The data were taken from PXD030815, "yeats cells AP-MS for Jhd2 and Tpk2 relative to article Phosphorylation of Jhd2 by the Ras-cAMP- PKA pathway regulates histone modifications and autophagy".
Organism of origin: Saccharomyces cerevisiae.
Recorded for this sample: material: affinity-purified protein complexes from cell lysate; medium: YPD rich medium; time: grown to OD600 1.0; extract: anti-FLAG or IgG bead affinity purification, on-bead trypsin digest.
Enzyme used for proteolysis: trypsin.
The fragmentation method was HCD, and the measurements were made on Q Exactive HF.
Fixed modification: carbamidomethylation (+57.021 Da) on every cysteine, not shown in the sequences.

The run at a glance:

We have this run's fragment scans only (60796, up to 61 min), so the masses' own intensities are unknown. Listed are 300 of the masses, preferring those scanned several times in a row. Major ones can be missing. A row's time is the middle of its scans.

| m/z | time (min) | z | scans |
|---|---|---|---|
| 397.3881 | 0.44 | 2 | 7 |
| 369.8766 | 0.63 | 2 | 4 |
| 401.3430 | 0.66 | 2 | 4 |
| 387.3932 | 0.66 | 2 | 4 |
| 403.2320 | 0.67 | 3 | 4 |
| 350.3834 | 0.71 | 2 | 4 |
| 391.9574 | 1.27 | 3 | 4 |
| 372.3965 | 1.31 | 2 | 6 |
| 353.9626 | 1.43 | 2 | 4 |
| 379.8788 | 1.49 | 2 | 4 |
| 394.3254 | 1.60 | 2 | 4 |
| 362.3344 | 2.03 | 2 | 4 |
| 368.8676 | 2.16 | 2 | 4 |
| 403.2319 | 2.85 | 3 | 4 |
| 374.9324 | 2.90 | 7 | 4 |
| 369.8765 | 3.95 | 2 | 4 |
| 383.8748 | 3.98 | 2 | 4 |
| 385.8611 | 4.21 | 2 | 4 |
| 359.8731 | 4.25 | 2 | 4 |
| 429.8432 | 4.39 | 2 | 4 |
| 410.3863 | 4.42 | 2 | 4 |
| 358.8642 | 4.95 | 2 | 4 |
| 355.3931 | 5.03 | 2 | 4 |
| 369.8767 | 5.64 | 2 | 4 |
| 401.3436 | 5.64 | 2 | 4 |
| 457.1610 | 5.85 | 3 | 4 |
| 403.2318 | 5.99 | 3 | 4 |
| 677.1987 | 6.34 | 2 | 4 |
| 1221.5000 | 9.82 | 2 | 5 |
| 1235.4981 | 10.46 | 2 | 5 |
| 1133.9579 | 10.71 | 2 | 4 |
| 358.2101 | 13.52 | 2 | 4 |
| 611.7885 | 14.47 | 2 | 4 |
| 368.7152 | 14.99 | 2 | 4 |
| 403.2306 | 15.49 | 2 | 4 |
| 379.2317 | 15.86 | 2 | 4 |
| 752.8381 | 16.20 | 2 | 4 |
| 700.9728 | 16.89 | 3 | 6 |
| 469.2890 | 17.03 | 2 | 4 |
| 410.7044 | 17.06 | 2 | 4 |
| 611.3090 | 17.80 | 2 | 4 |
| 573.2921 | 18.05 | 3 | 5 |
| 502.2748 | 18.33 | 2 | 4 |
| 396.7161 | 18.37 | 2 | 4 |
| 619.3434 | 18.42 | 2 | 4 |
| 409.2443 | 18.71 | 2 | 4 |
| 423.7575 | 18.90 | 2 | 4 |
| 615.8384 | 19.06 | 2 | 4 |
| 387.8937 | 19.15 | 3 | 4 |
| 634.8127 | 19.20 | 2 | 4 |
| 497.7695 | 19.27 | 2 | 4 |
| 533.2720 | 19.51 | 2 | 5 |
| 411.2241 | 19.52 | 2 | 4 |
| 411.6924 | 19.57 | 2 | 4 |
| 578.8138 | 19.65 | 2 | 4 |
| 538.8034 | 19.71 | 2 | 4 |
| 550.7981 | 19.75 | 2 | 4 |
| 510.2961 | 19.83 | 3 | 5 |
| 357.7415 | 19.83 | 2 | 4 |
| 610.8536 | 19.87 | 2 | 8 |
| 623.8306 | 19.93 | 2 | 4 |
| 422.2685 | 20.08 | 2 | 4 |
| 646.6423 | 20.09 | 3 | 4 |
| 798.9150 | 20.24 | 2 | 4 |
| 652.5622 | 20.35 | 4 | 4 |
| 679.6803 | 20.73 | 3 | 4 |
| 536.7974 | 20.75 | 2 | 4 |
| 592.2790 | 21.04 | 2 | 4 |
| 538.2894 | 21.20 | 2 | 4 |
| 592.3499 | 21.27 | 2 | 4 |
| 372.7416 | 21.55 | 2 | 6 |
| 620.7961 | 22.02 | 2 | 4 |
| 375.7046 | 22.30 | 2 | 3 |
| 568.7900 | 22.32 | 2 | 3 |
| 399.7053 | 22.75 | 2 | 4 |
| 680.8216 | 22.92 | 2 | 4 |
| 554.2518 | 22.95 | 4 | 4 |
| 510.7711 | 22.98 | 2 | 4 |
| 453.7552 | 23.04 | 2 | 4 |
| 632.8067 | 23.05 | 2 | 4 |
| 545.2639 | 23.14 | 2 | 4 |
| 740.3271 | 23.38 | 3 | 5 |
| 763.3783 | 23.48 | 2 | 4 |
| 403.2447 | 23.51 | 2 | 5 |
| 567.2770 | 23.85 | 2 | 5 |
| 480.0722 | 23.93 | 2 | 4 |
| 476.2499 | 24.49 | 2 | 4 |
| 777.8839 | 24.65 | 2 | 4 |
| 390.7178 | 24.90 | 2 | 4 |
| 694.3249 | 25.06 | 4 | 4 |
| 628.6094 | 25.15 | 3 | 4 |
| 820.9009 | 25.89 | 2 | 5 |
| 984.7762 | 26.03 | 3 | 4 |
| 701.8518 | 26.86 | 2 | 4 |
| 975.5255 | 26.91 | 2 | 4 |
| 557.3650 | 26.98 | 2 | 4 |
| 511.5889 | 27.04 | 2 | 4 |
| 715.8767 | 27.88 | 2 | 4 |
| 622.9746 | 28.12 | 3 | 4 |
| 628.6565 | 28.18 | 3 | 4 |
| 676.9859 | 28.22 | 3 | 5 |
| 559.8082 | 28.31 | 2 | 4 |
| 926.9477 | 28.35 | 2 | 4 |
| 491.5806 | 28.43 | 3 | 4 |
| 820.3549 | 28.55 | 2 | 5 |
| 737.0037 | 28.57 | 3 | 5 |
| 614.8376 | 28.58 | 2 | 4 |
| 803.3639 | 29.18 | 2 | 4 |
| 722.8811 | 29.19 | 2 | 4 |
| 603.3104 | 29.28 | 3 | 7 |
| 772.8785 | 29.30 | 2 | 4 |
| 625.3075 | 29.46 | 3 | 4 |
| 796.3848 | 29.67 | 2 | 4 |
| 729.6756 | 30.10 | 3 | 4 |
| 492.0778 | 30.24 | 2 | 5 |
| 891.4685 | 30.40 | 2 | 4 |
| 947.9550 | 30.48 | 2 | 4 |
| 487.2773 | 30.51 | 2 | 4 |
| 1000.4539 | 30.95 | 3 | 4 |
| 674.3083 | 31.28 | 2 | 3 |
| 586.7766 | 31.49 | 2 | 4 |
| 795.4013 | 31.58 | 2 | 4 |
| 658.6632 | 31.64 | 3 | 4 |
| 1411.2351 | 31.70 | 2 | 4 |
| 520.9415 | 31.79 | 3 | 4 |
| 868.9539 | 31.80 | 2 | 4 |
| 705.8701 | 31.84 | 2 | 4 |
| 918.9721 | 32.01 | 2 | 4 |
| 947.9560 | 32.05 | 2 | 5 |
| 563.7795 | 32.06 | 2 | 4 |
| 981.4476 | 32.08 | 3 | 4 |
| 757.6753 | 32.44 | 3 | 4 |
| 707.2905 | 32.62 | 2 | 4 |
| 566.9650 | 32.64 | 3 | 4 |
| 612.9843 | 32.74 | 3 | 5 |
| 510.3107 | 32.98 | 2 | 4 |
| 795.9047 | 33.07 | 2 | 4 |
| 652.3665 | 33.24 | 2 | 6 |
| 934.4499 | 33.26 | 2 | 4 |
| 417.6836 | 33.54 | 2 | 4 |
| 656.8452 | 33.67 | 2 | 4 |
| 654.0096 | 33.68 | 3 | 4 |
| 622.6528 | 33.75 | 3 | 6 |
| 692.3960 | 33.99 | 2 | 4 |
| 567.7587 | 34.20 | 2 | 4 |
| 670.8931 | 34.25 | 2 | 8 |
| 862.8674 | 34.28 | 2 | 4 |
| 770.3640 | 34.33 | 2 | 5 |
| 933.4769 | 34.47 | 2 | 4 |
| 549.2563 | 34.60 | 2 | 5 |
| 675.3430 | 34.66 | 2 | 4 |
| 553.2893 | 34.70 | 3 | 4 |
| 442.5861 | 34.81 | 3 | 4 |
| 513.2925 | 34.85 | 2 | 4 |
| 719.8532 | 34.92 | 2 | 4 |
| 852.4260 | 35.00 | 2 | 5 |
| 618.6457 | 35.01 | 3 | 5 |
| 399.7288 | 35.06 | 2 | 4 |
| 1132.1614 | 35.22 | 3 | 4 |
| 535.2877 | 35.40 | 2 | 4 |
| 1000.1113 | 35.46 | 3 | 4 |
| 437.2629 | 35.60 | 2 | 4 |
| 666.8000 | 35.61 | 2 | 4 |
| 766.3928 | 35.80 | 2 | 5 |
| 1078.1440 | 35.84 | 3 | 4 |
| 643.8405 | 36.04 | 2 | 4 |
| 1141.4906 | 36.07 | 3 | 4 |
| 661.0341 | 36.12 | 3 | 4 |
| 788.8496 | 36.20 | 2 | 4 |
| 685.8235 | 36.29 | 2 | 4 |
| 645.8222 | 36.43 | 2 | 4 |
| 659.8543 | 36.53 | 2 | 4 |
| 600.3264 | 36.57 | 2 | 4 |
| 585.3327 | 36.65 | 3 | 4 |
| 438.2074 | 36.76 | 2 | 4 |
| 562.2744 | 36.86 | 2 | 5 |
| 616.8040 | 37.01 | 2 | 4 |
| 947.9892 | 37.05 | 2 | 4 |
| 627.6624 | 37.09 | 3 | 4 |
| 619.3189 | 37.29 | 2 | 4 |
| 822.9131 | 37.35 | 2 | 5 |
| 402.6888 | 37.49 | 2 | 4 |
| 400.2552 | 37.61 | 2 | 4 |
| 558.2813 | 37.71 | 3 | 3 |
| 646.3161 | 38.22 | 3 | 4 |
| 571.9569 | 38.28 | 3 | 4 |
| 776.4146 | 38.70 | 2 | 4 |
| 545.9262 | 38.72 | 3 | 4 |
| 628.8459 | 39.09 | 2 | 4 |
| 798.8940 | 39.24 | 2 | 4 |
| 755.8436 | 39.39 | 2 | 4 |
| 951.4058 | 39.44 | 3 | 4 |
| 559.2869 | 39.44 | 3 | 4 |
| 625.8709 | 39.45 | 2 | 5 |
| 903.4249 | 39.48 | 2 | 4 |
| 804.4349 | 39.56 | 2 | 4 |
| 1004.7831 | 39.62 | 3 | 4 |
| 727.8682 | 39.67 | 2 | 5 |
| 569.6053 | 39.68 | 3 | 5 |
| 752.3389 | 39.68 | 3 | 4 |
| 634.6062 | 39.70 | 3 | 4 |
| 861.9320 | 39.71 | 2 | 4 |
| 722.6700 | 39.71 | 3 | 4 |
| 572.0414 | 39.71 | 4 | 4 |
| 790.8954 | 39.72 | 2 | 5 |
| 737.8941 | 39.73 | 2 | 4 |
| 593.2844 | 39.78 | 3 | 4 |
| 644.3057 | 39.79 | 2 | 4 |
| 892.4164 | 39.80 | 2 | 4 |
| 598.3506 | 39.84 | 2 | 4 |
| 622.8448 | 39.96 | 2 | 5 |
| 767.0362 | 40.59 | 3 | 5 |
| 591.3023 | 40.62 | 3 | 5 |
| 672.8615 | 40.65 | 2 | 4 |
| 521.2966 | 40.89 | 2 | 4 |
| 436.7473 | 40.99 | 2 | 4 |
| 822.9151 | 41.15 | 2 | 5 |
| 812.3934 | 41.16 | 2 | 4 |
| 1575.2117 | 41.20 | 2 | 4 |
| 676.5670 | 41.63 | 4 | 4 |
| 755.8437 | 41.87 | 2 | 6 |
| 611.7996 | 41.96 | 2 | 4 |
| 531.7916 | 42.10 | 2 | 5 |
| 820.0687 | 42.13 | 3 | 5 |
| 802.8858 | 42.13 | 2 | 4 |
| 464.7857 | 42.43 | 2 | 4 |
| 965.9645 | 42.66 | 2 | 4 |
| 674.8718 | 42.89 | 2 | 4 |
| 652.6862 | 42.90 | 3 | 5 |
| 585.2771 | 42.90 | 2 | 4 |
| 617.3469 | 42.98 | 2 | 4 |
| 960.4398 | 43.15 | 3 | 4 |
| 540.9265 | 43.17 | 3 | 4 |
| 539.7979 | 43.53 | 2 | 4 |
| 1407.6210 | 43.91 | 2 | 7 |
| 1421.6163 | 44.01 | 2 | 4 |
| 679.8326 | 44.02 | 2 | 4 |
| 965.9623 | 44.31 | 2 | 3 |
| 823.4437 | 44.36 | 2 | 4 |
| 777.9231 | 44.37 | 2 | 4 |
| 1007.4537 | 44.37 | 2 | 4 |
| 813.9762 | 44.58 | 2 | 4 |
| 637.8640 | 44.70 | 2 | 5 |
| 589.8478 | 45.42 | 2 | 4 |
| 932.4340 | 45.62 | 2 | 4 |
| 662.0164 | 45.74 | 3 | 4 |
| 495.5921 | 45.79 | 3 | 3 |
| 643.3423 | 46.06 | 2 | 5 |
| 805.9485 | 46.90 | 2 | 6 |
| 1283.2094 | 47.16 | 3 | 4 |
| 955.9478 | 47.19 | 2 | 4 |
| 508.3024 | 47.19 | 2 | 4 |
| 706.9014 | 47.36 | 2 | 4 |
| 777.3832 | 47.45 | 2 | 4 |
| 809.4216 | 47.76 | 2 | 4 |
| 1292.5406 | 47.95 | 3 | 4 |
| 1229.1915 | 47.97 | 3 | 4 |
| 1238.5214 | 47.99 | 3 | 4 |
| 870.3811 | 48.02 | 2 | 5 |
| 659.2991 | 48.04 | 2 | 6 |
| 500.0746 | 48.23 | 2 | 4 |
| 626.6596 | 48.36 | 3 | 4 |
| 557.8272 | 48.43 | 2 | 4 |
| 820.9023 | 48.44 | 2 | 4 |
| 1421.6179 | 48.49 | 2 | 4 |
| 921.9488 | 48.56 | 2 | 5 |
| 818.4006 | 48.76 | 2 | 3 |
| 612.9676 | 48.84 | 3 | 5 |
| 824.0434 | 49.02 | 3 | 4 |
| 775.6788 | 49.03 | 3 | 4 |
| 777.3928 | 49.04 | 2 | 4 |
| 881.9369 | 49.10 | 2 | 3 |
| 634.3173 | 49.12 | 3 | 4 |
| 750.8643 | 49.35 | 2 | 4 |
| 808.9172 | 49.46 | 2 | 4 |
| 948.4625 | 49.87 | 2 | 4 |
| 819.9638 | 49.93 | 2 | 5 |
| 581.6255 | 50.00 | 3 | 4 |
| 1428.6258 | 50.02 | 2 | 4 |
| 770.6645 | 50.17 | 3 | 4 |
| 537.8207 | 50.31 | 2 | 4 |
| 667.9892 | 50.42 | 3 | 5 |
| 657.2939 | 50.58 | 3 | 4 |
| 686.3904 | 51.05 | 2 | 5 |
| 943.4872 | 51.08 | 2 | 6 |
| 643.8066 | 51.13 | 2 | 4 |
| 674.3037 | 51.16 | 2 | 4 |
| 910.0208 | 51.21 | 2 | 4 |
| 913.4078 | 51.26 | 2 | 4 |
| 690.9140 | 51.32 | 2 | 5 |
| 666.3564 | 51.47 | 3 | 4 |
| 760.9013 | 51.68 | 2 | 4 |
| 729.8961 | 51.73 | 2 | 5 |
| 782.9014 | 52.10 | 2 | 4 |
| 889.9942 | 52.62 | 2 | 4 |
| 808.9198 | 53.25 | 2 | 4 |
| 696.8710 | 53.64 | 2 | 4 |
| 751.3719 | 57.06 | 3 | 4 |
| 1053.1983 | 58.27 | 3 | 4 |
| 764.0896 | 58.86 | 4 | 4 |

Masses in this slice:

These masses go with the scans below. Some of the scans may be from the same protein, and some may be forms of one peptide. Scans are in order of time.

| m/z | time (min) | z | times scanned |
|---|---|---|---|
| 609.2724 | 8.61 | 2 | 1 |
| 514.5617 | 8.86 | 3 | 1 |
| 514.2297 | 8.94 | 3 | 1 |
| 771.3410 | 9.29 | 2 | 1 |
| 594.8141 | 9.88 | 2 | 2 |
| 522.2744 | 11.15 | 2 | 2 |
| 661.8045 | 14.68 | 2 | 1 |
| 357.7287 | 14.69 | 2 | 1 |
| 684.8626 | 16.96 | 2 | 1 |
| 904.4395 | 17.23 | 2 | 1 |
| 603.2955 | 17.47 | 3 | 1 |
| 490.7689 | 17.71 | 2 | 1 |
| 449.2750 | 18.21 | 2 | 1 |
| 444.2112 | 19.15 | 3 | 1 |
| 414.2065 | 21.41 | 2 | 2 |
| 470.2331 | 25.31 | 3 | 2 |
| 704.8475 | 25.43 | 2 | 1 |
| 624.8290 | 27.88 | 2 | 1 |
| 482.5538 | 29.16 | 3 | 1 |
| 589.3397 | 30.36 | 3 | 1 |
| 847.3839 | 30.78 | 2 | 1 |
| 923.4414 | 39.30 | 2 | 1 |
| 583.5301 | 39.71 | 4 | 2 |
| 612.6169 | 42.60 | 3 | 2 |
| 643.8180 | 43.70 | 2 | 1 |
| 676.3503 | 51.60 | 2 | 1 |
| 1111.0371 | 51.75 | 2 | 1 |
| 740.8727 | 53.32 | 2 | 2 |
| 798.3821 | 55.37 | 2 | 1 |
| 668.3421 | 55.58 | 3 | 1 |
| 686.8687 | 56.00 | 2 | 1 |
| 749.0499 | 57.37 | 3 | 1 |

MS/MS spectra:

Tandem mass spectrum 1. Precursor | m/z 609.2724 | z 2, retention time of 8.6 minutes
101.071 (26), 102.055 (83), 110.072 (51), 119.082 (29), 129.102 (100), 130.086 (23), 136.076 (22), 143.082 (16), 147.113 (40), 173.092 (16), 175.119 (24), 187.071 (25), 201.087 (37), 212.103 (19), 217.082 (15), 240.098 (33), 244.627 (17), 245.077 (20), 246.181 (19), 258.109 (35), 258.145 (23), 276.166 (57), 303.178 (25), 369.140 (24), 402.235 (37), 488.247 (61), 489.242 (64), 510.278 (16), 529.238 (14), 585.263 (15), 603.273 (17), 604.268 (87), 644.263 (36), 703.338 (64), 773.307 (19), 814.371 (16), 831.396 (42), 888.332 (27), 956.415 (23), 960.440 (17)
Best candidate: EGAEQVDGEQR (prob. 99%)
From: Pre-mRNA-splicing factor PRP9 (PRP9, P19736)
Fragment matches: 101.071 (imm(Q)) | 102.055 (a1) | 173.092 (internal AE-CO) | 175.119 (y1) | 187.071 (b2) | 201.087 (internal AE) | 240.098 (b3-H2O) | 258.109 (b3) | 303.178 (y2) | 369.140 (b4-H2O) | 489.242 (y4) | 604.268 (y5) | 703.338 (y6) | 814.371 (y7-NH3) | 831.396 (y7) | 960.440 (y8)

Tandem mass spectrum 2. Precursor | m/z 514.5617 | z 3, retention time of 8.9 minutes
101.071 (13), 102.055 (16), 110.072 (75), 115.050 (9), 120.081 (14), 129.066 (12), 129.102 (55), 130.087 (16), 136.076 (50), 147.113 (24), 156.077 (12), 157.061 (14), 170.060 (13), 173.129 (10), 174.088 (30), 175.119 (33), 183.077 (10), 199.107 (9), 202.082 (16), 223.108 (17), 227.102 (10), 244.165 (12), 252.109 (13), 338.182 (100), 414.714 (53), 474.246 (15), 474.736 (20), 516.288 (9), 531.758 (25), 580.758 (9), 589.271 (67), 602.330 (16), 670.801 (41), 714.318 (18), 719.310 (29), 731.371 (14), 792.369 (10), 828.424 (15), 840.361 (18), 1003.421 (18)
Best candidate: NSYNDRPQGGN(+0.98)YR (prob. 85%); alternatively NSYN(+0.98)DRPQGGNYR (prob. 10%)
From: ATP-dependent RNA helicase DBP2 (DBP2, P24783)
Fragment matches for the first candidate: 101.071 (imm(Q)) | 115.050 (internal GG) | 136.076 (imm(Y)) | 174.088 (a2) | 175.119 (y1) | 202.082 (b2) | 338.182 (y2) | 474.736 (y8^2) | 580.758 (y10-NH3^2) | 589.271 (y10^2) | 670.801 (y11^2) | 714.318 (y12^2) | 792.369 (y7)

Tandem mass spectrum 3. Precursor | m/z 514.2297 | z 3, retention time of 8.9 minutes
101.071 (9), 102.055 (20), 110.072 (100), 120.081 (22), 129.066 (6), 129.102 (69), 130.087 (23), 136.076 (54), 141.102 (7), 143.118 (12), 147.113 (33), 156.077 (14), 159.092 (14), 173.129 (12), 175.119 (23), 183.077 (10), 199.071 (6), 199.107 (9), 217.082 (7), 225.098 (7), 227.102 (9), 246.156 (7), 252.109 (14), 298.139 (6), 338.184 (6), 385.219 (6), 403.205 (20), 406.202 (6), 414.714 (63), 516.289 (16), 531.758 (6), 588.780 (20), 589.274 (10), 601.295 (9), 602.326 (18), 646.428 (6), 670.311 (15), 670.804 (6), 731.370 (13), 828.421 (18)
Relative to scan 2, the neutral mass is about 1.00 Da lighter. The peaks in common include scan 2's y1 and y2. Moved by the same mass, divided by the ion's charge: that scan's y10^2 to 588.780, y11^2 to 670.311.
Best candidate: NSYNDRPQGGNYR (prob. 90%)
From: ATP-dependent RNA helicase DBP2 (DBP2, P24783)
Fragment matches: 101.071 (imm(Q)) | 136.076 (imm(Y)) | 175.119 (y1) | 338.184 (y2) | 531.758 (y9^2) | 588.780 (y10^2) | 670.311 (y11^2)

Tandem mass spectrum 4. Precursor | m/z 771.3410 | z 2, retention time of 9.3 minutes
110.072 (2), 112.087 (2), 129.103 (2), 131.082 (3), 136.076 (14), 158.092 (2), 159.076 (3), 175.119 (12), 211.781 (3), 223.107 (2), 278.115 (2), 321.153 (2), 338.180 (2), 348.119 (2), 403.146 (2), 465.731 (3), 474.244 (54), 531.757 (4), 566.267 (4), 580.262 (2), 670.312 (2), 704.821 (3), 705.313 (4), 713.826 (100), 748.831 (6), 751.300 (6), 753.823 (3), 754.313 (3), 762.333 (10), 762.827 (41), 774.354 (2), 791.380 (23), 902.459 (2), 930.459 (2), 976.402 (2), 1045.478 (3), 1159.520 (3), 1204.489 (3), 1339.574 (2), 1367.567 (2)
Relative to scan 3, this peptide measures about 1.00 Da heavier. Shared peaks include that scan's y1, y2, y9^2 and y11^2.
Best candidate: N(+0.98)SYNDRPQGGNYR (prob. 99%)
From: ATP-dependent RNA helicase DBP2 (DBP2, P24783)
Fragment matches: 112.087 (imm(R-NH3)) | 136.076 (imm(Y)) | 158.092 (y1-NH3) | 175.119 (y1) | 278.115 (internal YN) | 321.153 (y2-NH3) | 338.180 (y2) | 348.119 (b3-H2O) | 465.731 (y8-NH3^2) | 474.244 (y8^2) | 531.757 (y9^2) | 566.267 (y5) | 580.262 (y10-NH3^2) | 670.312 (y11^2) | 704.821 (y12-H2O^2) | 705.313 (y12-NH3^2) | 713.826 (y12^2) | 751.300 (b6) | 762.333 (p-H2O^2) | 762.827 (p-NH3^2) | 774.354 (y7-NH3) | 791.380 (y7) | 930.459 (y8-NH3) | 976.402 (b8) | 1045.478 (y9-NH3) | 1159.520 (y10-NH3) | 1204.489 (b11) | 1339.574 (a12) | 1367.567 (b12)

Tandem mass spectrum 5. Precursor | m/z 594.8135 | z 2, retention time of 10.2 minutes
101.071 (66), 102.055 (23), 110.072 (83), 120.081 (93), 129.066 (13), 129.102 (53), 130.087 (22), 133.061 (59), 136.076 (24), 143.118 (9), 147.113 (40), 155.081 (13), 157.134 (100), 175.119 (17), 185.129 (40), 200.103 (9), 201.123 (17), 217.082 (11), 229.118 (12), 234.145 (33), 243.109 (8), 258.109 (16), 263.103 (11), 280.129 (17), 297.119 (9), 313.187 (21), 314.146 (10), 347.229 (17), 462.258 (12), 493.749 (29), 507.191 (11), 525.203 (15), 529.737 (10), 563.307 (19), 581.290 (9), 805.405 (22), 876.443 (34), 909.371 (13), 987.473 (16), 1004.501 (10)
Best candidate: ALQANQTDISK (prob. 99%)
From: Transcription initiation factor IIE subunit beta (TFA2, P36145)
Fragment matches: 101.071 (imm(Q)) | 129.102 (y1-H2O) | 130.087 (y1-NH3) | 147.113 (y1) | 157.134 (a2) | 185.129 (b2) | 234.145 (y2) | 313.187 (b3) | 314.146 (internal QAN) | 347.229 (y3) | 462.258 (y4) | 493.749 (y9-H2O^2) | 563.307 (y5) | 805.405 (y7) | 876.443 (y8) | 987.473 (y9-NH3) | 1004.501 (y9)

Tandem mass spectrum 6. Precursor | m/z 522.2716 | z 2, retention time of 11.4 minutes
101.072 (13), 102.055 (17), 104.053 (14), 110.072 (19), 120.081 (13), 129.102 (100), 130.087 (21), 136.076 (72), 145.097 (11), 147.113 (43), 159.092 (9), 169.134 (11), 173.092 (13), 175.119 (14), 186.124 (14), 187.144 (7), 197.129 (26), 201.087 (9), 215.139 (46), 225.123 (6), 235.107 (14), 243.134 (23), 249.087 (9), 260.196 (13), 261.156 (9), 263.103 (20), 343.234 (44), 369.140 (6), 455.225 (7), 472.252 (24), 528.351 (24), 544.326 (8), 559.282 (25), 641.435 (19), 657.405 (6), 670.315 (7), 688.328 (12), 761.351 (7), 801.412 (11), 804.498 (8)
Best candidate: ELLESPNNK (prob. 99%)
From: Aldehyde reductase YPR1 (YPR1, Q12458)
Fragment matches: 102.055 (a1) | 129.102 (y1-H2O) | 130.087 (y1-NH3) | 147.113 (y1) | 215.139 (a2) | 225.123 (b2-H2O) | 243.134 (b2) | 261.156 (y2) | 455.225 (y4-NH3) | 472.252 (y4) | 559.282 (y5) | 670.315 (y6-H2O) | 688.328 (y6) | 801.412 (y7)

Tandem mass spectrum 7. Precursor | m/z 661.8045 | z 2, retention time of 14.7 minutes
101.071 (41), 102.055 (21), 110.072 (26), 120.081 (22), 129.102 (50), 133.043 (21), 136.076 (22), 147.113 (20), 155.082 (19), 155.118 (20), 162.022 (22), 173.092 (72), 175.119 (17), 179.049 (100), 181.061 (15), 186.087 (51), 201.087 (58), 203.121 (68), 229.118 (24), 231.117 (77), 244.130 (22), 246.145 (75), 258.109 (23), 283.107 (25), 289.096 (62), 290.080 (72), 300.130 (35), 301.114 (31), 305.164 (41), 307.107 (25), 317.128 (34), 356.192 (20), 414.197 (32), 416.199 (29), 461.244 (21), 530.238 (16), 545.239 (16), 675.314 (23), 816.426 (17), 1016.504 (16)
Best candidate: AEGFDKPTGIQC (prob. 90%)
From: ATP-dependent RNA helicase DBP2 (DBP2, P24783)
Fragment matches: 101.071 (imm(Q)) | 102.055 (imm(E)) | 120.081 (imm(F)) | 133.043 (imm(C(cam))) | 173.092 (a2) | 179.049 (y1) | 201.087 (b2) | 258.109 (b3) | 289.096 (y2-H2O) | 290.080 (y2-NH3) | 307.107 (y2) | 675.314 (y6) | 1016.504 (b10)

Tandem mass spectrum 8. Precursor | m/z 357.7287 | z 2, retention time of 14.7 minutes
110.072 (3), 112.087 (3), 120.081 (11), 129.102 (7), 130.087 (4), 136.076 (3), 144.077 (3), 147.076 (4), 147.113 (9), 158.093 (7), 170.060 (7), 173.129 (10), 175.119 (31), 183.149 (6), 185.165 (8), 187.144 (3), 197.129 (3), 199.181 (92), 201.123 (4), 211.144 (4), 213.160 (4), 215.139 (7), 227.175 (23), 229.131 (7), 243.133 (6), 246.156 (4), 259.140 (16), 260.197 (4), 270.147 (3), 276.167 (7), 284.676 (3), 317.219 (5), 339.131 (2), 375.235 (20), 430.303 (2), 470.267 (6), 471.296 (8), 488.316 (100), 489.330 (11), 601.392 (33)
Best candidate: NILGIGK (prob. 40%)
From: Cytochrome b mRNA maturase bI3 (BI3, Q9ZZW7), if the peptide is right
Fragment matches: 129.102 (y1-H2O) | 130.087 (y1-NH3) | 147.113 (y1) | 317.219 (y3)

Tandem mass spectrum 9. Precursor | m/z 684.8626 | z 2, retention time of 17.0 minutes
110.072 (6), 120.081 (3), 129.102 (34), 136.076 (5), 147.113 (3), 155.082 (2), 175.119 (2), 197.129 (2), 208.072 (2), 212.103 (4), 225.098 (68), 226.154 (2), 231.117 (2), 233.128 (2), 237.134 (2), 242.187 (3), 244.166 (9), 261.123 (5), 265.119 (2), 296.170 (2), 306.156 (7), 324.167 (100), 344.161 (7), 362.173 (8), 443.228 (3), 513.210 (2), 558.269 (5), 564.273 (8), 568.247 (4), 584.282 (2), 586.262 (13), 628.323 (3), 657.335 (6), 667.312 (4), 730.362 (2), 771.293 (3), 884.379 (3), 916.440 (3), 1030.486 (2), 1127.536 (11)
Best candidate: IKPNWDEELPK (prob. 90%)
From: ATP-dependent RNA helicase DBP2 (DBP2, P24783)
Fragment matches: 129.102 (y1-H2O) | 147.113 (y1) | 226.154 (y2-H2O) | 242.187 (b2) | 244.166 (y2) | 564.273 (y9^2) | 628.323 (y10^2) | 730.362 (y6) | 916.440 (y7) | 1030.486 (y8) | 1127.536 (y9)

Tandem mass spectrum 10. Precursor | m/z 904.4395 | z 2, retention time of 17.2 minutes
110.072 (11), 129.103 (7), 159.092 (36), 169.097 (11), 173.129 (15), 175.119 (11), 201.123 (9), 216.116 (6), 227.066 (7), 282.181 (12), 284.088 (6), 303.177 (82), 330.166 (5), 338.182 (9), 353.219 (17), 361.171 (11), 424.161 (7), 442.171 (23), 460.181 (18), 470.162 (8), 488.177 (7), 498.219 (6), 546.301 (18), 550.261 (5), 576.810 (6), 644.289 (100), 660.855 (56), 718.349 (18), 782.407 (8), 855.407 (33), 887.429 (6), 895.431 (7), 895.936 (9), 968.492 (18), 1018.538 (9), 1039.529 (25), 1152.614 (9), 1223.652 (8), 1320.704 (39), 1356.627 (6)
Best candidate: EDGWPALAIHGDKDQR (prob. 99%)
From: ATP-dependent RNA helicase DBP2 (DBP2, P24783)
Fragment matches: 110.072 (imm(H)) | 159.092 (imm(W)) | 169.097 (internal PA) | 175.119 (y1) | 227.066 (b2-H2O) | 282.181 (internal PAL) | 284.088 (b3-H2O) | 303.177 (y2) | 353.219 (internal PALA) | 460.181 (a4) | 470.162 (b4-H2O) | 488.177 (b4) | 546.301 (y4) | 576.810 (y10^2) | 660.855 (y12^2) | 718.349 (y6) | 782.407 (y14^2) | 855.407 (y7) | 895.431 (p-H2O^2) | 895.936 (p-NH3^2) | 968.492 (y8) | 1039.529 (y9) | 1152.614 (y10) | 1223.652 (y11) | 1320.704 (y12)

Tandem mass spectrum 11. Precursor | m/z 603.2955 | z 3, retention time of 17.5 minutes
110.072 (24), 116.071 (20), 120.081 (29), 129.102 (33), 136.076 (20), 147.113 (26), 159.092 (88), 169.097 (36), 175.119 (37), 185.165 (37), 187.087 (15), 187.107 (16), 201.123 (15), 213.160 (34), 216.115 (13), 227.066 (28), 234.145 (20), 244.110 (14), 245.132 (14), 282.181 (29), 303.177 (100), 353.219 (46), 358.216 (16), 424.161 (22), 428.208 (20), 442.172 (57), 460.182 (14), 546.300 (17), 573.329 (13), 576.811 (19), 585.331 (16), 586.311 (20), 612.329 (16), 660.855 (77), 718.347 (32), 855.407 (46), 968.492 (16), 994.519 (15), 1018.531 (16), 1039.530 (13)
Same neutral mass as scan 10, at another charge and at about the same time. The peaks in common include that scan's y2, y4, y6, y7, y8, y9, y10^2 and y12^2.
Best candidate: EDGWPALAIHGDKDQR (prob. 99%)
From: ATP-dependent RNA helicase DBP2 (DBP2, P24783)
Fragment matches: 110.072 (imm(H)) | 159.092 (imm(W)) | 169.097 (internal PA) | 175.119 (y1) | 216.115 (internal GW-CO) | 227.066 (b2-H2O) | 244.110 (internal GW) | 282.181 (internal PAL) | 303.177 (y2) | 353.219 (internal PALA) | 428.208 (y7^2) | 546.300 (y4) | 576.811 (y10^2) | 612.329 (y11^2) | 660.855 (y12^2) | 718.347 (y6) | 855.407 (y7) | 968.492 (y8) | 1039.530 (y9)

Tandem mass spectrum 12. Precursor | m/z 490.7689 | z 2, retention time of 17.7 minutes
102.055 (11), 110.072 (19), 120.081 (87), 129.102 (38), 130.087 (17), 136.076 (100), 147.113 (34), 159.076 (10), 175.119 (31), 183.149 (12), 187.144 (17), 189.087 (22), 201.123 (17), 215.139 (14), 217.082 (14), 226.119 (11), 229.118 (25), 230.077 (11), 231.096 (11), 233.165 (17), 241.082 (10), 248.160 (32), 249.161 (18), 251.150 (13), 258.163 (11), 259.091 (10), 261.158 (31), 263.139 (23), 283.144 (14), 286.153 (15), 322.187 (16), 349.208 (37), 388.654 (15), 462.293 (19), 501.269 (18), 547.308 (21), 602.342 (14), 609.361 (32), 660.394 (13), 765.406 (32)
Best candidate: EEIFITTK (prob. 99%)
From: Aldehyde reductase YPR1 (YPR1, Q12458)
Fragment matches: 102.055 (a1) | 120.081 (imm(F)) | 129.102 (y1-H2O) | 130.087 (y1-NH3) | 147.113 (y1) | 231.096 (a2) | 241.082 (b2-H2O) | 248.160 (y2) | 259.091 (b2) | 349.208 (y3) | 462.293 (y4) | 609.361 (y5)

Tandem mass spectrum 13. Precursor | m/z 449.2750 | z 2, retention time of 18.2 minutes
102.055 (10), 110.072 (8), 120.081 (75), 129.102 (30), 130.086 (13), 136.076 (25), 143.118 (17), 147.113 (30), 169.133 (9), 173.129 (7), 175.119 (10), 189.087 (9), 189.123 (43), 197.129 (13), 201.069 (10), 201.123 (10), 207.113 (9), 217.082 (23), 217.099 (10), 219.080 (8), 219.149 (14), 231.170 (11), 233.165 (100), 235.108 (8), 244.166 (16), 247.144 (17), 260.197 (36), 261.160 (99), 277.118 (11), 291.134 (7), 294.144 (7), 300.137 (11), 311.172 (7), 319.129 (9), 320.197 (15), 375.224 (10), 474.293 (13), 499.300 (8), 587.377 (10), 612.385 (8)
Best candidate: NPVLVDIK (prob. 99%)
From: Transcription initiation factor IIE subunit beta (TFA2, P36145)
Fragment matches: 129.102 (y1-H2O) | 130.086 (y1-NH3) | 147.113 (y1) | 260.197 (y2) | 294.144 (b3-NH3) | 311.172 (b3) | 375.224 (y3) | 474.293 (y4) | 587.377 (y5)

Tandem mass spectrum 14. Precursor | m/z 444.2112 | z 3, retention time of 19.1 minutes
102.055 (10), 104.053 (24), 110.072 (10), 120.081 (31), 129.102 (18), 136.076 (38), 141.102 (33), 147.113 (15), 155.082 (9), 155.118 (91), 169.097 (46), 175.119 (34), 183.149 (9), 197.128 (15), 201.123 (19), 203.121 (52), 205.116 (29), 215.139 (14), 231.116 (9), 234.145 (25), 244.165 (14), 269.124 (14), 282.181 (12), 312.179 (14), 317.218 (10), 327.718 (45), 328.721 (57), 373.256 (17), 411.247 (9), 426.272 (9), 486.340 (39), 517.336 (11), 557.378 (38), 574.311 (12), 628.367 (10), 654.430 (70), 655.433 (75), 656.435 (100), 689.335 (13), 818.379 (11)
Best candidate: MPGNIEDYVHR (prob. 90%)
From: ATP-dependent RNA helicase DBP2 (DBP2, P24783)
Fragment matches: 102.055 (imm(E)) | 104.053 (imm(M)) | 110.072 (imm(H)) | 136.076 (imm(Y)) | 175.119 (y1) | 312.179 (y2) | 411.247 (y3) | 574.311 (y4) | 689.335 (y5) | 818.379 (y6)

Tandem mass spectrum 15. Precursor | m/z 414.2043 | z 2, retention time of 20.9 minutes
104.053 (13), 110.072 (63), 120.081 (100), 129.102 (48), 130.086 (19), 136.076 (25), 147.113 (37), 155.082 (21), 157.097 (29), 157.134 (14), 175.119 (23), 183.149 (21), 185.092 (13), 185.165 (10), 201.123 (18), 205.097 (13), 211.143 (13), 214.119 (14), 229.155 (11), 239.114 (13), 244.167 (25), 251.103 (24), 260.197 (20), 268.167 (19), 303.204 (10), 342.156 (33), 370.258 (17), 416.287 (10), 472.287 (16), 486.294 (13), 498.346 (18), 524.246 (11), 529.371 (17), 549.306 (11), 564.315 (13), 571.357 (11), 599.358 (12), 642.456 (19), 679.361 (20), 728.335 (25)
Best candidate: VGDLTHW (prob. 70%)
From: Uracil-DNA glycosylase (UNG1, P12887), if the peptide is right
Fragment matches: 110.072 (imm(H)) | 129.102 (a2) | 157.097 (b2) | 205.097 (y1) | 342.156 (y2) | 728.335 (y6)

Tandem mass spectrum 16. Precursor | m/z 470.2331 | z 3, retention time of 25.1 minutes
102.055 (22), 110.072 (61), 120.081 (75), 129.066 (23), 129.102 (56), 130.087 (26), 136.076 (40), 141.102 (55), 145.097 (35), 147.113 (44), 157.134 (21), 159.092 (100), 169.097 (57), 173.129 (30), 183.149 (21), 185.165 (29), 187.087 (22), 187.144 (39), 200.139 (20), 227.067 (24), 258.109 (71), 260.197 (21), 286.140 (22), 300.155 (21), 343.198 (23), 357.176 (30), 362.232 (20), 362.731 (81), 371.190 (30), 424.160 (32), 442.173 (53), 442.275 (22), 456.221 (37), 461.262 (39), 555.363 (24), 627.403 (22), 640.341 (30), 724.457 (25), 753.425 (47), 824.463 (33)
Relative to scan 10, this peptide measures about 399.19 Da lighter. Moved by the same mass: that scan's y4 to 147.113 (y1 here), y7 to 456.221 (y4 here), y9 to 640.341 (y6 here), y10 to 753.425 (y7 here), y11 to 824.463 (y8 here).
Best candidate: EDGWPALAIHGDK (prob. 99%)
From: ATP-dependent RNA helicase DBP2 (DBP2, P24783)
Fragment matches: 102.055 (a1) | 110.072 (imm(H)) | 129.102 (y1-H2O) | 130.087 (y1-NH3) | 147.113 (y1) | 159.092 (imm(W)) | 227.067 (b2-H2O) | 456.221 (y4) | 461.262 (y9^2) | 640.341 (y6) | 753.425 (y7) | 824.463 (y8)

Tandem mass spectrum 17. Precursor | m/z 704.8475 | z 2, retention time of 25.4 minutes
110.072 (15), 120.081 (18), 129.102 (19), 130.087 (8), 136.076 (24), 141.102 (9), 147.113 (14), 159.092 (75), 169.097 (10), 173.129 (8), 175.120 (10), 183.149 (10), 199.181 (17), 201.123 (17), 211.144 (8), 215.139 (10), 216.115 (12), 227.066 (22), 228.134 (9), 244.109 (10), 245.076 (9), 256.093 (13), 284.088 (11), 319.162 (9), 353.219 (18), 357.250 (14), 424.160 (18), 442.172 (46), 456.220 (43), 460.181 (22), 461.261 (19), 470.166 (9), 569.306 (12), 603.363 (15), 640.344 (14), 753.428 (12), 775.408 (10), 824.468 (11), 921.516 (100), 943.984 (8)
Same neutral mass as scan 16, in a different charge state and at about the same time. Recurring here: scan 16's y1, y4, y6, y7, y8 and y9^2.
Best candidate: EDGWPALAIHGDK (prob. 99%)
From: ATP-dependent RNA helicase DBP2 (DBP2, P24783)
Fragment matches: 110.072 (imm(H)) | 129.102 (y1-H2O) | 130.087 (y1-NH3) | 141.102 (internal PA-CO) | 147.113 (y1) | 159.092 (imm(W)) | 169.097 (internal PA) | 216.115 (internal GW-CO) | 227.066 (b2-H2O) | 244.109 (internal GW) | 245.076 (b2) | 284.088 (b3-H2O) | 319.162 (y3) | 353.219 (internal PALA) | 456.220 (y4) | 461.261 (y9^2) | 470.166 (b4-H2O) | 569.306 (y5) | 603.363 (internal PALAIH) | 640.344 (y6) | 753.428 (y7) | 824.468 (y8) | 921.516 (y9)

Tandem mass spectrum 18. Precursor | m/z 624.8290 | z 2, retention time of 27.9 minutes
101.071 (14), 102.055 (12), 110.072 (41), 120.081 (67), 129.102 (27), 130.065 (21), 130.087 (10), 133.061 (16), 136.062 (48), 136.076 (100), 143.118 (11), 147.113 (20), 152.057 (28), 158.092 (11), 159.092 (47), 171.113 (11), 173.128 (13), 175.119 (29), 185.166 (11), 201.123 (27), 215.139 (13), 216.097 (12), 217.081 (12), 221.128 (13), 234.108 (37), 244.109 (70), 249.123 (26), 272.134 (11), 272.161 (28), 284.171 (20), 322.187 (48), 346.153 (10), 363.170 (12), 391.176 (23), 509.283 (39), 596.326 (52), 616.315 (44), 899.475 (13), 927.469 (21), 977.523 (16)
Best candidate: RDWVLQEFR (prob. 35%)
From: ATP-dependent RNA helicase DBP2 (DBP2, P24783), if the peptide is right
Fragment matches: 101.071 (imm(Q)) | 102.055 (imm(E)) | 120.081 (imm(F)) | 158.092 (y1-NH3) | 159.092 (imm(W)) | 175.119 (y1) | 272.134 (b2) | 322.187 (y2) | 616.315 (p-NH3^2) | 899.475 (a7) | 927.469 (b7) | 977.523 (y7)

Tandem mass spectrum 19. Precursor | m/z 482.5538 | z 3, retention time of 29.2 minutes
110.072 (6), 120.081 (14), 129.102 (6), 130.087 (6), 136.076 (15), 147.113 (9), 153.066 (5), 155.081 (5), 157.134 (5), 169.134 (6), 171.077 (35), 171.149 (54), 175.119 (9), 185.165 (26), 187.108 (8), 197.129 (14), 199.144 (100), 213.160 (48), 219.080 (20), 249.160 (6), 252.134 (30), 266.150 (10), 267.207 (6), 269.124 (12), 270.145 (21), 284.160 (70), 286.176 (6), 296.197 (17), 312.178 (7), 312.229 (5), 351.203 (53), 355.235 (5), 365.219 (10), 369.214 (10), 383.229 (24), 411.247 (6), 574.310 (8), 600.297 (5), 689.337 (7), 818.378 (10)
Compared with scan 14, this peptide measures about 115.03 Da heavier. Recurring here: that scan's y1, y2, y3, y4, y5 and y6.
Best candidate: DMPGNIEDYVHR (prob. 90%)
From: ATP-dependent RNA helicase DBP2 (DBP2, P24783)
Fragment matches: 110.072 (imm(H)) | 136.076 (imm(Y)) | 175.119 (y1) | 219.080 (a2) | 312.178 (y2) | 411.247 (y3) | 574.310 (y4) | 600.297 (y10^2) | 689.337 (y5) | 818.378 (y6)

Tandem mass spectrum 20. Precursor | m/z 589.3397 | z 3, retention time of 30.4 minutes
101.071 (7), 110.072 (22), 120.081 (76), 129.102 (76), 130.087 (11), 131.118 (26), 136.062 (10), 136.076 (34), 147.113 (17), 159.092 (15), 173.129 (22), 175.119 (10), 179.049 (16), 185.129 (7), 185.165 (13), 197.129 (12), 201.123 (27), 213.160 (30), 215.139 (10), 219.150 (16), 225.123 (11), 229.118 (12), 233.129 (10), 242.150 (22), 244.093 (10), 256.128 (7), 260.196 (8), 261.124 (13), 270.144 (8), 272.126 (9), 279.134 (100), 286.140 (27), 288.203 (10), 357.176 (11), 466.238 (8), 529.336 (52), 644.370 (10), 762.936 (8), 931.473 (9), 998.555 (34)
Best candidate: LQDLGLKPASVDPATIK (prob. 90%)
From: Transcription initiation factor IIE subunit beta (TFA2, P36145)
Fragment matches: 101.071 (imm(Q)) | 129.102 (y1-H2O) | 130.087 (y1-NH3) | 147.113 (y1) | 225.123 (b2-NH3) | 242.150 (b2) | 256.128 (internal PAS) | 260.196 (y2) | 270.144 (internal PAT) | 286.140 (internal DLG) | 357.176 (b3) | 529.336 (y5) | 762.936 (y15^2) | 998.555 (y10)

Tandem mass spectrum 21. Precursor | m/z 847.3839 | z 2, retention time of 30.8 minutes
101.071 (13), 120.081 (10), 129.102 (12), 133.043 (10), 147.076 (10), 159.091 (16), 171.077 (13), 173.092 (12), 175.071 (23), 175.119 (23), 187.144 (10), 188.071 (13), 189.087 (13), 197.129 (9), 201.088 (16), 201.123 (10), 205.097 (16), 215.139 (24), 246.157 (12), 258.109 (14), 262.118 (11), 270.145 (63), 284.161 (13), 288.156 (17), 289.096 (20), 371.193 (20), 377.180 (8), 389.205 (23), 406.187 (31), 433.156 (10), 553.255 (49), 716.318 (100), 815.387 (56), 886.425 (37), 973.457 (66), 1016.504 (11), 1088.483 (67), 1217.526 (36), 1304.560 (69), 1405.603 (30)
Compared with scan 7, the neutral mass is about 371.16 Da heavier. Shared peaks include scan 7's b2, b3 and b10.
Best candidate: AEGFDKPTGIQCQGW (prob. 80%)
From: ATP-dependent RNA helicase DBP2 (DBP2, P24783), if the peptide is right
Fragment matches: 101.071 (imm(Q)) | 120.081 (imm(F)) | 133.043 (imm(C(cam))) | 159.091 (imm(W)) | 173.092 (a2) | 201.088 (b2) | 205.097 (y1) | 258.109 (b3) | 262.118 (y2) | 1016.504 (b10)

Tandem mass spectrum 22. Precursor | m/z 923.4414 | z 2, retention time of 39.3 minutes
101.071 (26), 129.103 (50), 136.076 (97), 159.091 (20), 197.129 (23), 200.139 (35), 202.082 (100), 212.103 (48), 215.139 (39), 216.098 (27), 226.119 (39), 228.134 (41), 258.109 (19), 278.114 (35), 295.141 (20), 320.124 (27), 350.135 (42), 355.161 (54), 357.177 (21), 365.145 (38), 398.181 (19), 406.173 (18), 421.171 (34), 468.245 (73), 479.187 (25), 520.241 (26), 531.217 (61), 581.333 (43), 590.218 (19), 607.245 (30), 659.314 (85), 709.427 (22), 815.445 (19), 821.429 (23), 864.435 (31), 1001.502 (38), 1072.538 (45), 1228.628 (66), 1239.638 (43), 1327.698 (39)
Best candidate: SNYNQPQELIKPNWD (prob. 99%)
From: ATP-dependent RNA helicase DBP2 (DBP2, P24783)
Fragment matches: 101.071 (imm(Q)) | 136.076 (imm(Y)) | 159.091 (imm(W)) | 202.082 (b2) | 320.124 (y2) | 355.161 (internal PQE) | 365.145 (b3) | 398.181 (internal PNW) | 406.173 (internal YNQ) | 468.245 (internal PQEL) | 479.187 (b4) | 531.217 (y4) | 581.333 (internal PQELI) | 590.218 (b5-NH3) | 607.245 (b5) | 659.314 (y5) | 709.427 (internal PQELIK) | 1239.638 (y10)

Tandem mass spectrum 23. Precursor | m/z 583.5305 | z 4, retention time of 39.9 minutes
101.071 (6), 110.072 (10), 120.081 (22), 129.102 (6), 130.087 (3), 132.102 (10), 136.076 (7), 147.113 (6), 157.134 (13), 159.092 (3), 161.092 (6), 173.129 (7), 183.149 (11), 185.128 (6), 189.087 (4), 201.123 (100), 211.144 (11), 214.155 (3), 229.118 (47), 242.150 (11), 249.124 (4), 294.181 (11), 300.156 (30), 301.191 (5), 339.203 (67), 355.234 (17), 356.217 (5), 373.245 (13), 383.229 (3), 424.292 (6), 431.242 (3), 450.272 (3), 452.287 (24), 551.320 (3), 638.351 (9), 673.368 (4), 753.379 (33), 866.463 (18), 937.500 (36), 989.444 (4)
Best candidate: unknown

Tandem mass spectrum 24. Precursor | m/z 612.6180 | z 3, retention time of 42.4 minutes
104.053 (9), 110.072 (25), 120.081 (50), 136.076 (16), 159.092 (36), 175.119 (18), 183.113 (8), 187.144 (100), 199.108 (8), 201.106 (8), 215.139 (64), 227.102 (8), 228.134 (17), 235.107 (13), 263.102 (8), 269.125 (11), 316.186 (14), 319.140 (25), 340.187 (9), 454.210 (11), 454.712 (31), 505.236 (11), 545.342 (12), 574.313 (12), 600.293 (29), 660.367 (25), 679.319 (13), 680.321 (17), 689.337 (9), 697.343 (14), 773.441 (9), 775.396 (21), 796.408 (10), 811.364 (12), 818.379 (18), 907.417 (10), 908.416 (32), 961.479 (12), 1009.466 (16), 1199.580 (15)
Relative to scan 19, the neutral mass is about 390.19 Da heavier. Recurring here: scan 19's y1, y4, y5, y6 and y10^2.
Best candidate: INYDMPGNIEDYVHR (prob. 90%)
From: ATP-dependent RNA helicase DBP2 (DBP2, P24783)
Fragment matches: 104.053 (imm(M)) | 110.072 (imm(H)) | 136.076 (imm(Y)) | 175.119 (y1) | 228.134 (b2) | 269.125 (internal PGN) | 574.313 (y4) | 600.293 (y10^2) | 689.337 (y5) | 818.379 (y6) | 1199.580 (y10)

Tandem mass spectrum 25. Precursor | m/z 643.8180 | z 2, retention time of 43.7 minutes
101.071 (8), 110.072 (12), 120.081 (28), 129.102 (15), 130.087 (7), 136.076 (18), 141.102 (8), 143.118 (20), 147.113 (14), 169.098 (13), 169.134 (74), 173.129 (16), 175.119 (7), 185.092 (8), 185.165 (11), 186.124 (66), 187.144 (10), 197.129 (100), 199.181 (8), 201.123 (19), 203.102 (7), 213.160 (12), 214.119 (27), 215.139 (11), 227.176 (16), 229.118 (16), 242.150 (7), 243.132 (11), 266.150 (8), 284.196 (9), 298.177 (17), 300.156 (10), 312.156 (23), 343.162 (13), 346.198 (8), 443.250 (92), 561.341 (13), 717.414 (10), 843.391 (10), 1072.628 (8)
Best candidate: QTTIEDFFGTK (prob. 60%); alternatively VENMRHTNASK (prob. 10%)
From: Uracil-DNA glycosylase (UNG1, P12887), if the peptide is right
Fragment matches for the first candidate: 101.071 (a1) | 120.081 (imm(F)) | 129.102 (y1-H2O) | 130.087 (y1-NH3) | 147.113 (y1) | 843.391 (y7)

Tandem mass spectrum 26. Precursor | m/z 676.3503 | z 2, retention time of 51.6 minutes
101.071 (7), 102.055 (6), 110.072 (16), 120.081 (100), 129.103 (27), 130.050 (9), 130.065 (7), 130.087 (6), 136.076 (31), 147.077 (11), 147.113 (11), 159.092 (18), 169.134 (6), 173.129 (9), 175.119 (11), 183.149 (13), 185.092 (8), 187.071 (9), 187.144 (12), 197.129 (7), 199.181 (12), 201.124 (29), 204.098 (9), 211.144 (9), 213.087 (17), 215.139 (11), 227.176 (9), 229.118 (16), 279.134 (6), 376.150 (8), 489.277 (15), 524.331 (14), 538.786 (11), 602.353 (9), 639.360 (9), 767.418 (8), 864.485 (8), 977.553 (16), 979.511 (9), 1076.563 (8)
Best candidate: AGFPDYVLNEVK (prob. 90%)
From: ATP-dependent RNA helicase DBP2 (DBP2, P24783)
Fragment matches: 101.071 (a2) | 102.055 (imm(E)) | 120.081 (imm(F)) | 129.103 (y1-H2O) | 130.087 (y1-NH3) | 136.076 (imm(Y)) | 147.113 (y1) | 376.150 (internal PDY) | 538.786 (y9^2) | 602.353 (y5) | 864.485 (y7) | 979.511 (y8) | 1076.563 (y9)

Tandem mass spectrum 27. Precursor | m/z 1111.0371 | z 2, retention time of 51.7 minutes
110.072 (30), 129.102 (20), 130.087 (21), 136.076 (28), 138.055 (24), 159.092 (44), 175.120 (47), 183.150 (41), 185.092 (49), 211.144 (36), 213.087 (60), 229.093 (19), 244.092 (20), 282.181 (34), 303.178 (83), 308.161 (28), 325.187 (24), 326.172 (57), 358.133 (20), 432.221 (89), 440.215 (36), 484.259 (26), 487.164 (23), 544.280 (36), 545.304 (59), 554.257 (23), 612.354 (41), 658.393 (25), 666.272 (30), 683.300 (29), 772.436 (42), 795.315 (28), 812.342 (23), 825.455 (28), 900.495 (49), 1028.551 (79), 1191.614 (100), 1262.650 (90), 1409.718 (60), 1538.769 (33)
Best candidate: DPINNEEFAYQQNLIEQR (prob. 90%)
From: Syntaxin PEP12 (PEP12, P32854)
Fragment matches: 136.076 (imm(Y)) | 175.120 (y1) | 183.150 (internal PI-CO) | 185.092 (a2) | 211.144 (internal PI) | 213.087 (b2) | 229.093 (internal NN) | 244.092 (internal NE) | 303.178 (y2) | 308.161 (b3-H2O) | 325.187 (internal PIN) | 326.172 (b3) | 432.221 (y3) | 440.215 (b4) | 545.304 (y4) | 554.257 (b5) | 658.393 (y5) | 666.272 (b6-NH3) | 683.300 (b6) | 772.436 (y6) | 795.315 (b7-NH3) | 812.342 (b7) | 900.495 (y7) | 1028.551 (y8) | 1191.614 (y9) | 1262.650 (y10) | 1409.718 (y11) | 1538.769 (y12)

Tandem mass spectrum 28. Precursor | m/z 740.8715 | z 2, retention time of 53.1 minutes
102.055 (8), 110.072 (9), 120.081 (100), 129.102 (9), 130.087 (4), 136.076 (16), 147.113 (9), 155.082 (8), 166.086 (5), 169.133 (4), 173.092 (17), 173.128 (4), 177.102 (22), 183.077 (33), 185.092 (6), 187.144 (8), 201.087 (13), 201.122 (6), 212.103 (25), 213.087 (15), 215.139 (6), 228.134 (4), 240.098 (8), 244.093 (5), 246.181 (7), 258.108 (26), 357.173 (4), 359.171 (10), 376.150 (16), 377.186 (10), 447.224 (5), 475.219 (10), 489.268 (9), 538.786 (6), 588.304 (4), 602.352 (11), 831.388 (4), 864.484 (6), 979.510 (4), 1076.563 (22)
Against scan 26, the neutral mass is about 129.04 Da heavier. Recurring here: that scan's y1, y5, y7, y8, y9 and y9^2.
Best candidate: EAGFPDYVLNEVK (prob. 99%)
From: ATP-dependent RNA helicase DBP2 (DBP2, P24783)
Fragment matches: 102.055 (a1) | 120.081 (imm(F)) | 129.102 (y1-H2O) | 130.087 (y1-NH3) | 136.076 (imm(Y)) | 147.113 (y1) | 173.092 (a2) | 183.077 (b2-H2O) | 185.092 (internal PD-CO) | 201.087 (b2) | 213.087 (internal PD) | 228.134 (internal LN) | 240.098 (b3-H2O) | 244.093 (internal NE) | 246.181 (y2) | 258.108 (b3) | 376.150 (internal PDY) | 475.219 (internal PDYV) | 489.268 (y4) | 538.786 (y9^2) | 588.304 (internal PDYVL) | 602.352 (y5) | 864.484 (y7) | 979.510 (y8) | 1076.563 (y9)

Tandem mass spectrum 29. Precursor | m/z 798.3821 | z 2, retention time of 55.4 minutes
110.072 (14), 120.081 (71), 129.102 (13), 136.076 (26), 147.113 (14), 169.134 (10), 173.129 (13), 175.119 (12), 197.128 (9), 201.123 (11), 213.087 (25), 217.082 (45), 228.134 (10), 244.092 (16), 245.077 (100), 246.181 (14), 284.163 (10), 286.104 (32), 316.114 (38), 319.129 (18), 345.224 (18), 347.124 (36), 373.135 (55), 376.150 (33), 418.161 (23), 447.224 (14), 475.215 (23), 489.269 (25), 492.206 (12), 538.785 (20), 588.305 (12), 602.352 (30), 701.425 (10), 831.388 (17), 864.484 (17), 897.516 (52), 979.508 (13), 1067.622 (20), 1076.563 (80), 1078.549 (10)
Against scan 28, this peptide measures about 115.02 Da heavier. Shared peaks include scan 28's y1, y2, y4, y5, y7, y8, y9 and y9^2. Moved by the same mass: scan 28's b2 to 316.114 (b3 here), b3 to 373.135 (b4 here).
Best candidate: DEAGFPDYVLNEVK (prob. 99%)
From: ATP-dependent RNA helicase DBP2 (DBP2, P24783)
Fragment matches: 120.081 (imm(F)) | 129.102 (y1-H2O) | 136.076 (imm(Y)) | 147.113 (y1) | 213.087 (internal PD) | 217.082 (a2) | 228.134 (internal LN) | 244.092 (internal NE) | 245.077 (b2) | 246.181 (y2) | 316.114 (b3) | 373.135 (b4) | 376.150 (internal PDY) | 489.269 (y4) | 538.785 (y9^2) | 588.305 (internal PDYVL) | 602.352 (y5) | 701.425 (y6) | 864.484 (y7) | 979.508 (y8) | 1076.563 (y9)

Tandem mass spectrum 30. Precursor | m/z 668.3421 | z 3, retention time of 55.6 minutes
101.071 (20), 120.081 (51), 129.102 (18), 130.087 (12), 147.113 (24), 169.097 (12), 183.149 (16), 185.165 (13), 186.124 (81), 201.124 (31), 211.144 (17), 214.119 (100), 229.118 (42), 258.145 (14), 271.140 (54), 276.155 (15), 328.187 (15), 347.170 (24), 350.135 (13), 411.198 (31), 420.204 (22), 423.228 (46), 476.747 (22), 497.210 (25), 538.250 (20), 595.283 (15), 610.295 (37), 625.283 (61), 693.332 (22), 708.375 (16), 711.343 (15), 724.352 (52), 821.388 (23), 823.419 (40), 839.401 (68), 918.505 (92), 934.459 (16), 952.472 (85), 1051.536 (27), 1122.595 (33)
Best candidate: SASHNITQIVEVVSDFEK (prob. 99%)
From: ATP-dependent RNA helicase DBP2 (DBP2, P24783)
Fragment matches: 101.071 (imm(Q)) | 120.081 (imm(F)) | 129.102 (y1-H2O) | 130.087 (y1-NH3) | 147.113 (y1) | 201.124 (internal VE-CO) | 229.118 (internal VE) | 258.145 (y2-H2O) | 276.155 (y2) | 328.187 (internal VEV) | 347.170 (b7-H2O^2) | 350.135 (internal SDF) | 411.198 (b8-H2O^2) | 420.204 (b8^2) | 423.228 (y3) | 476.747 (b9^2) | 497.210 (b5) | 538.250 (y4) | 610.295 (b6) | 625.283 (y5) | 693.332 (b7-H2O) | 711.343 (b7) | 724.352 (y6) | 821.388 (b8-H2O) | 823.419 (y7) | 839.401 (b8)

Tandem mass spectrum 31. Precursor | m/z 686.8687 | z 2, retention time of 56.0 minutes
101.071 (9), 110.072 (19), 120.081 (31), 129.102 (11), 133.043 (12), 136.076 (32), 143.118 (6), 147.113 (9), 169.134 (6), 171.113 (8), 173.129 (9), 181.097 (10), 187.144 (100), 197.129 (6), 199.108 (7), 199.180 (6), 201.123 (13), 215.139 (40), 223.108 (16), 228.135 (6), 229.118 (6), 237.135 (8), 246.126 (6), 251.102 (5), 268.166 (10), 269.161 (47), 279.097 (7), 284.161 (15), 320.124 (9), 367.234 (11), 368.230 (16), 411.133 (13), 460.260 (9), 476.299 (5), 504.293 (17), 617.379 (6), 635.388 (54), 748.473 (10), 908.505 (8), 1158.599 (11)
Best candidate: TLSYCLPGIVHI (prob. 99%)
From: ATP-dependent RNA helicase DBP2 (DBP2, P24783)
Fragment matches: 110.072 (imm(H)) | 133.043 (imm(C(cam))) | 136.076 (imm(Y)) | 143.118 (internal GI-CO) | 171.113 (internal GI) | 173.129 (internal LS-CO) | 187.144 (a2) | 197.129 (b2-H2O) | 201.123 (internal LS) | 215.139 (b2) | 223.108 (internal SY-CO) | 237.135 (internal VH) | 251.102 (internal SY) | 268.166 (internal LPG) | 269.161 (y2) | 284.161 (b3-H2O) | 367.234 (internal PGIV) | 368.230 (y3) | 411.133 (internal SYC) | 504.293 (internal PGIVH) | 635.388 (y6) | 748.473 (y7) | 908.505 (y8) | 1158.599 (y10)

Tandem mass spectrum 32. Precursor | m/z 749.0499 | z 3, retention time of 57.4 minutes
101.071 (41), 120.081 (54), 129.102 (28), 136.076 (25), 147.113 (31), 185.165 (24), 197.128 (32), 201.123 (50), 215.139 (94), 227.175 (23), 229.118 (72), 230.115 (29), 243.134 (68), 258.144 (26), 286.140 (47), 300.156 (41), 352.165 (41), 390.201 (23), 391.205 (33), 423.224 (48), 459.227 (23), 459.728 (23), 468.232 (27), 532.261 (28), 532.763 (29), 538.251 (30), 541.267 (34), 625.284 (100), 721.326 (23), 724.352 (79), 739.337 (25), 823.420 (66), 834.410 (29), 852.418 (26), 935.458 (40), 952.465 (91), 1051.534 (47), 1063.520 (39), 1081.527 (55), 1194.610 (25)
Relative to scan 30, this peptide measures about 242.12 Da heavier. The peaks in common include scan 30's y1, y3, y4, y6 and y7. Shifted by that mass, divided by the ion's charge: scan 30's b5 to 739.337 (b7 here), b6 to 852.418 (b8 here), b8 to 1081.527 (b10 here), b8^2 to 541.267 (b10^2 here).
Best candidate: ELSASHNITQIVEVVSDFEK (prob. 99%)
From: ATP-dependent RNA helicase DBP2 (DBP2, P24783)
Fragment matches: 101.071 (imm(Q)) | 120.081 (imm(F)) | 129.102 (y1-H2O) | 147.113 (y1) | 201.123 (internal LS) | 215.139 (a2) | 229.118 (internal VE) | 230.115 (internal TQ) | 243.134 (b2) | 258.144 (y2-H2O) | 423.224 (y3) | 468.232 (b9-H2O^2) | 532.261 (b10-H2O^2) | 532.763 (b10-H2O^2+i) | 538.251 (y4) | 541.267 (b10^2) | 721.326 (b7-H2O) | 724.352 (y6) | 739.337 (b7) | 823.420 (y7) | 834.410 (b8-H2O) | 852.418 (b8) | 935.458 (b9-H2O) | 952.465 (y8) | 1051.534 (y9) | 1063.520 (b10-H2O) | 1081.527 (b10) | 1194.610 (b11)

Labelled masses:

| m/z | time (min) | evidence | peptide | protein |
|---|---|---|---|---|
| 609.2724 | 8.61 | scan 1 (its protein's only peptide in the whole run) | EGAEQVDGEQR | PRP9 (rests on one peptide) |
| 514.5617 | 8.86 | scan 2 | NSYNDRPQGGN(+0.98)YR (site uncertain) | DBP2 |
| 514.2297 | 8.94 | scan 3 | NSYNDRPQGGNYR | DBP2 |
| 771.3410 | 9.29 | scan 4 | N(+0.98)SYNDRPQGGNYR | DBP2 |
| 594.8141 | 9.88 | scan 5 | ALQANQTDISK | TFA2 |
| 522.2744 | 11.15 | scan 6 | ELLESPNNK | YPR1 |
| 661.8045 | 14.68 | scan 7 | AEGFDKPTGIQC | DBP2 |
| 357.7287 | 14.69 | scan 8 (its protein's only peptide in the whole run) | NILGIGK (only a guess) | BI3, if the peptide is right (rests on one peptide) |
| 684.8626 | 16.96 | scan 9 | IKPNWDEELPK | DBP2 |
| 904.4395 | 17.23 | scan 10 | EDGWPALAIHGDKDQR | DBP2 |
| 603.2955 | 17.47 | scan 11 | EDGWPALAIHGDKDQR | DBP2 |
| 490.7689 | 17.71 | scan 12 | EEIFITTK | YPR1 |
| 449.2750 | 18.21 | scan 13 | NPVLVDIK | TFA2 |
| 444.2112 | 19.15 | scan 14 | MPGNIEDYVHR | DBP2 |
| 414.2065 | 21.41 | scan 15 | VGDLTHW (uncertain) | UNG1, if the peptide is right |
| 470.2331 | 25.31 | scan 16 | EDGWPALAIHGDK | DBP2 |
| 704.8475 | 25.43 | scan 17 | EDGWPALAIHGDK | DBP2 |
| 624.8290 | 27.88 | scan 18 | RDWVLQEFR (only a guess) | DBP2, if the peptide is right |
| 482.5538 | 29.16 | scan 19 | DMPGNIEDYVHR | DBP2 |
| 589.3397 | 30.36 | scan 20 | LQDLGLKPASVDPATIK | TFA2 |
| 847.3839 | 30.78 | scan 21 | AEGFDKPTGIQCQGW (uncertain) | DBP2, if the peptide is right |
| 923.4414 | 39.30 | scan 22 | SNYNQPQELIKPNWD | DBP2 |
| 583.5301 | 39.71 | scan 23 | not assigned | - |
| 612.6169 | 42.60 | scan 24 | INYDMPGNIEDYVHR | DBP2 |
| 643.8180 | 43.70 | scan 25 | QTTIEDFFGTK (uncertain) | UNG1, if the peptide is right |
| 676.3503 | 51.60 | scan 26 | AGFPDYVLNEVK | DBP2 |
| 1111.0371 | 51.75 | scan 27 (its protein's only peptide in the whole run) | DPINNEEFAYQQNLIEQR | PEP12 (rests on one peptide) |
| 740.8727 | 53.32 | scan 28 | EAGFPDYVLNEVK | DBP2 |
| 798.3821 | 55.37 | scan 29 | DEAGFPDYVLNEVK | DBP2 |
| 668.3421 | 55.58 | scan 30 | SASHNITQIVEVVSDFEK | DBP2 |
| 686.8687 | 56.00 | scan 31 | TLSYCLPGIVHI | DBP2 |
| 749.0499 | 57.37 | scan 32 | ELSASHNITQIVEVVSDFEK | DBP2 |

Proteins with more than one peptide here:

- Scans 2, 3, 4, 7, 9, 10, 11, 14, 16, 17, 19, 22, 24, 26, 28, 29, 30, 31 and 32: 15 peptides of ATP-dependent RNA helicase DBP2 (DBP2, P24783). These scans cover residues 31-43, 50-69, 116-141, 164-175, 325-344, 382-397 and 433-447 of its 546 residues. Scans 18 and 21 may belong here too.
- Scans 5, 13 and 20: 3 peptides of Transcription initiation factor IIE subunit beta (TFA2, P36145). These scans cover residues 65-72, 111-121 and 278-294 of its 328 residues.
- Scans 6 and 12: 2 peptides of Aldehyde reductase YPR1 (YPR1, Q12458). These scans cover residues 74-81 and 178-186 of its 312 residues.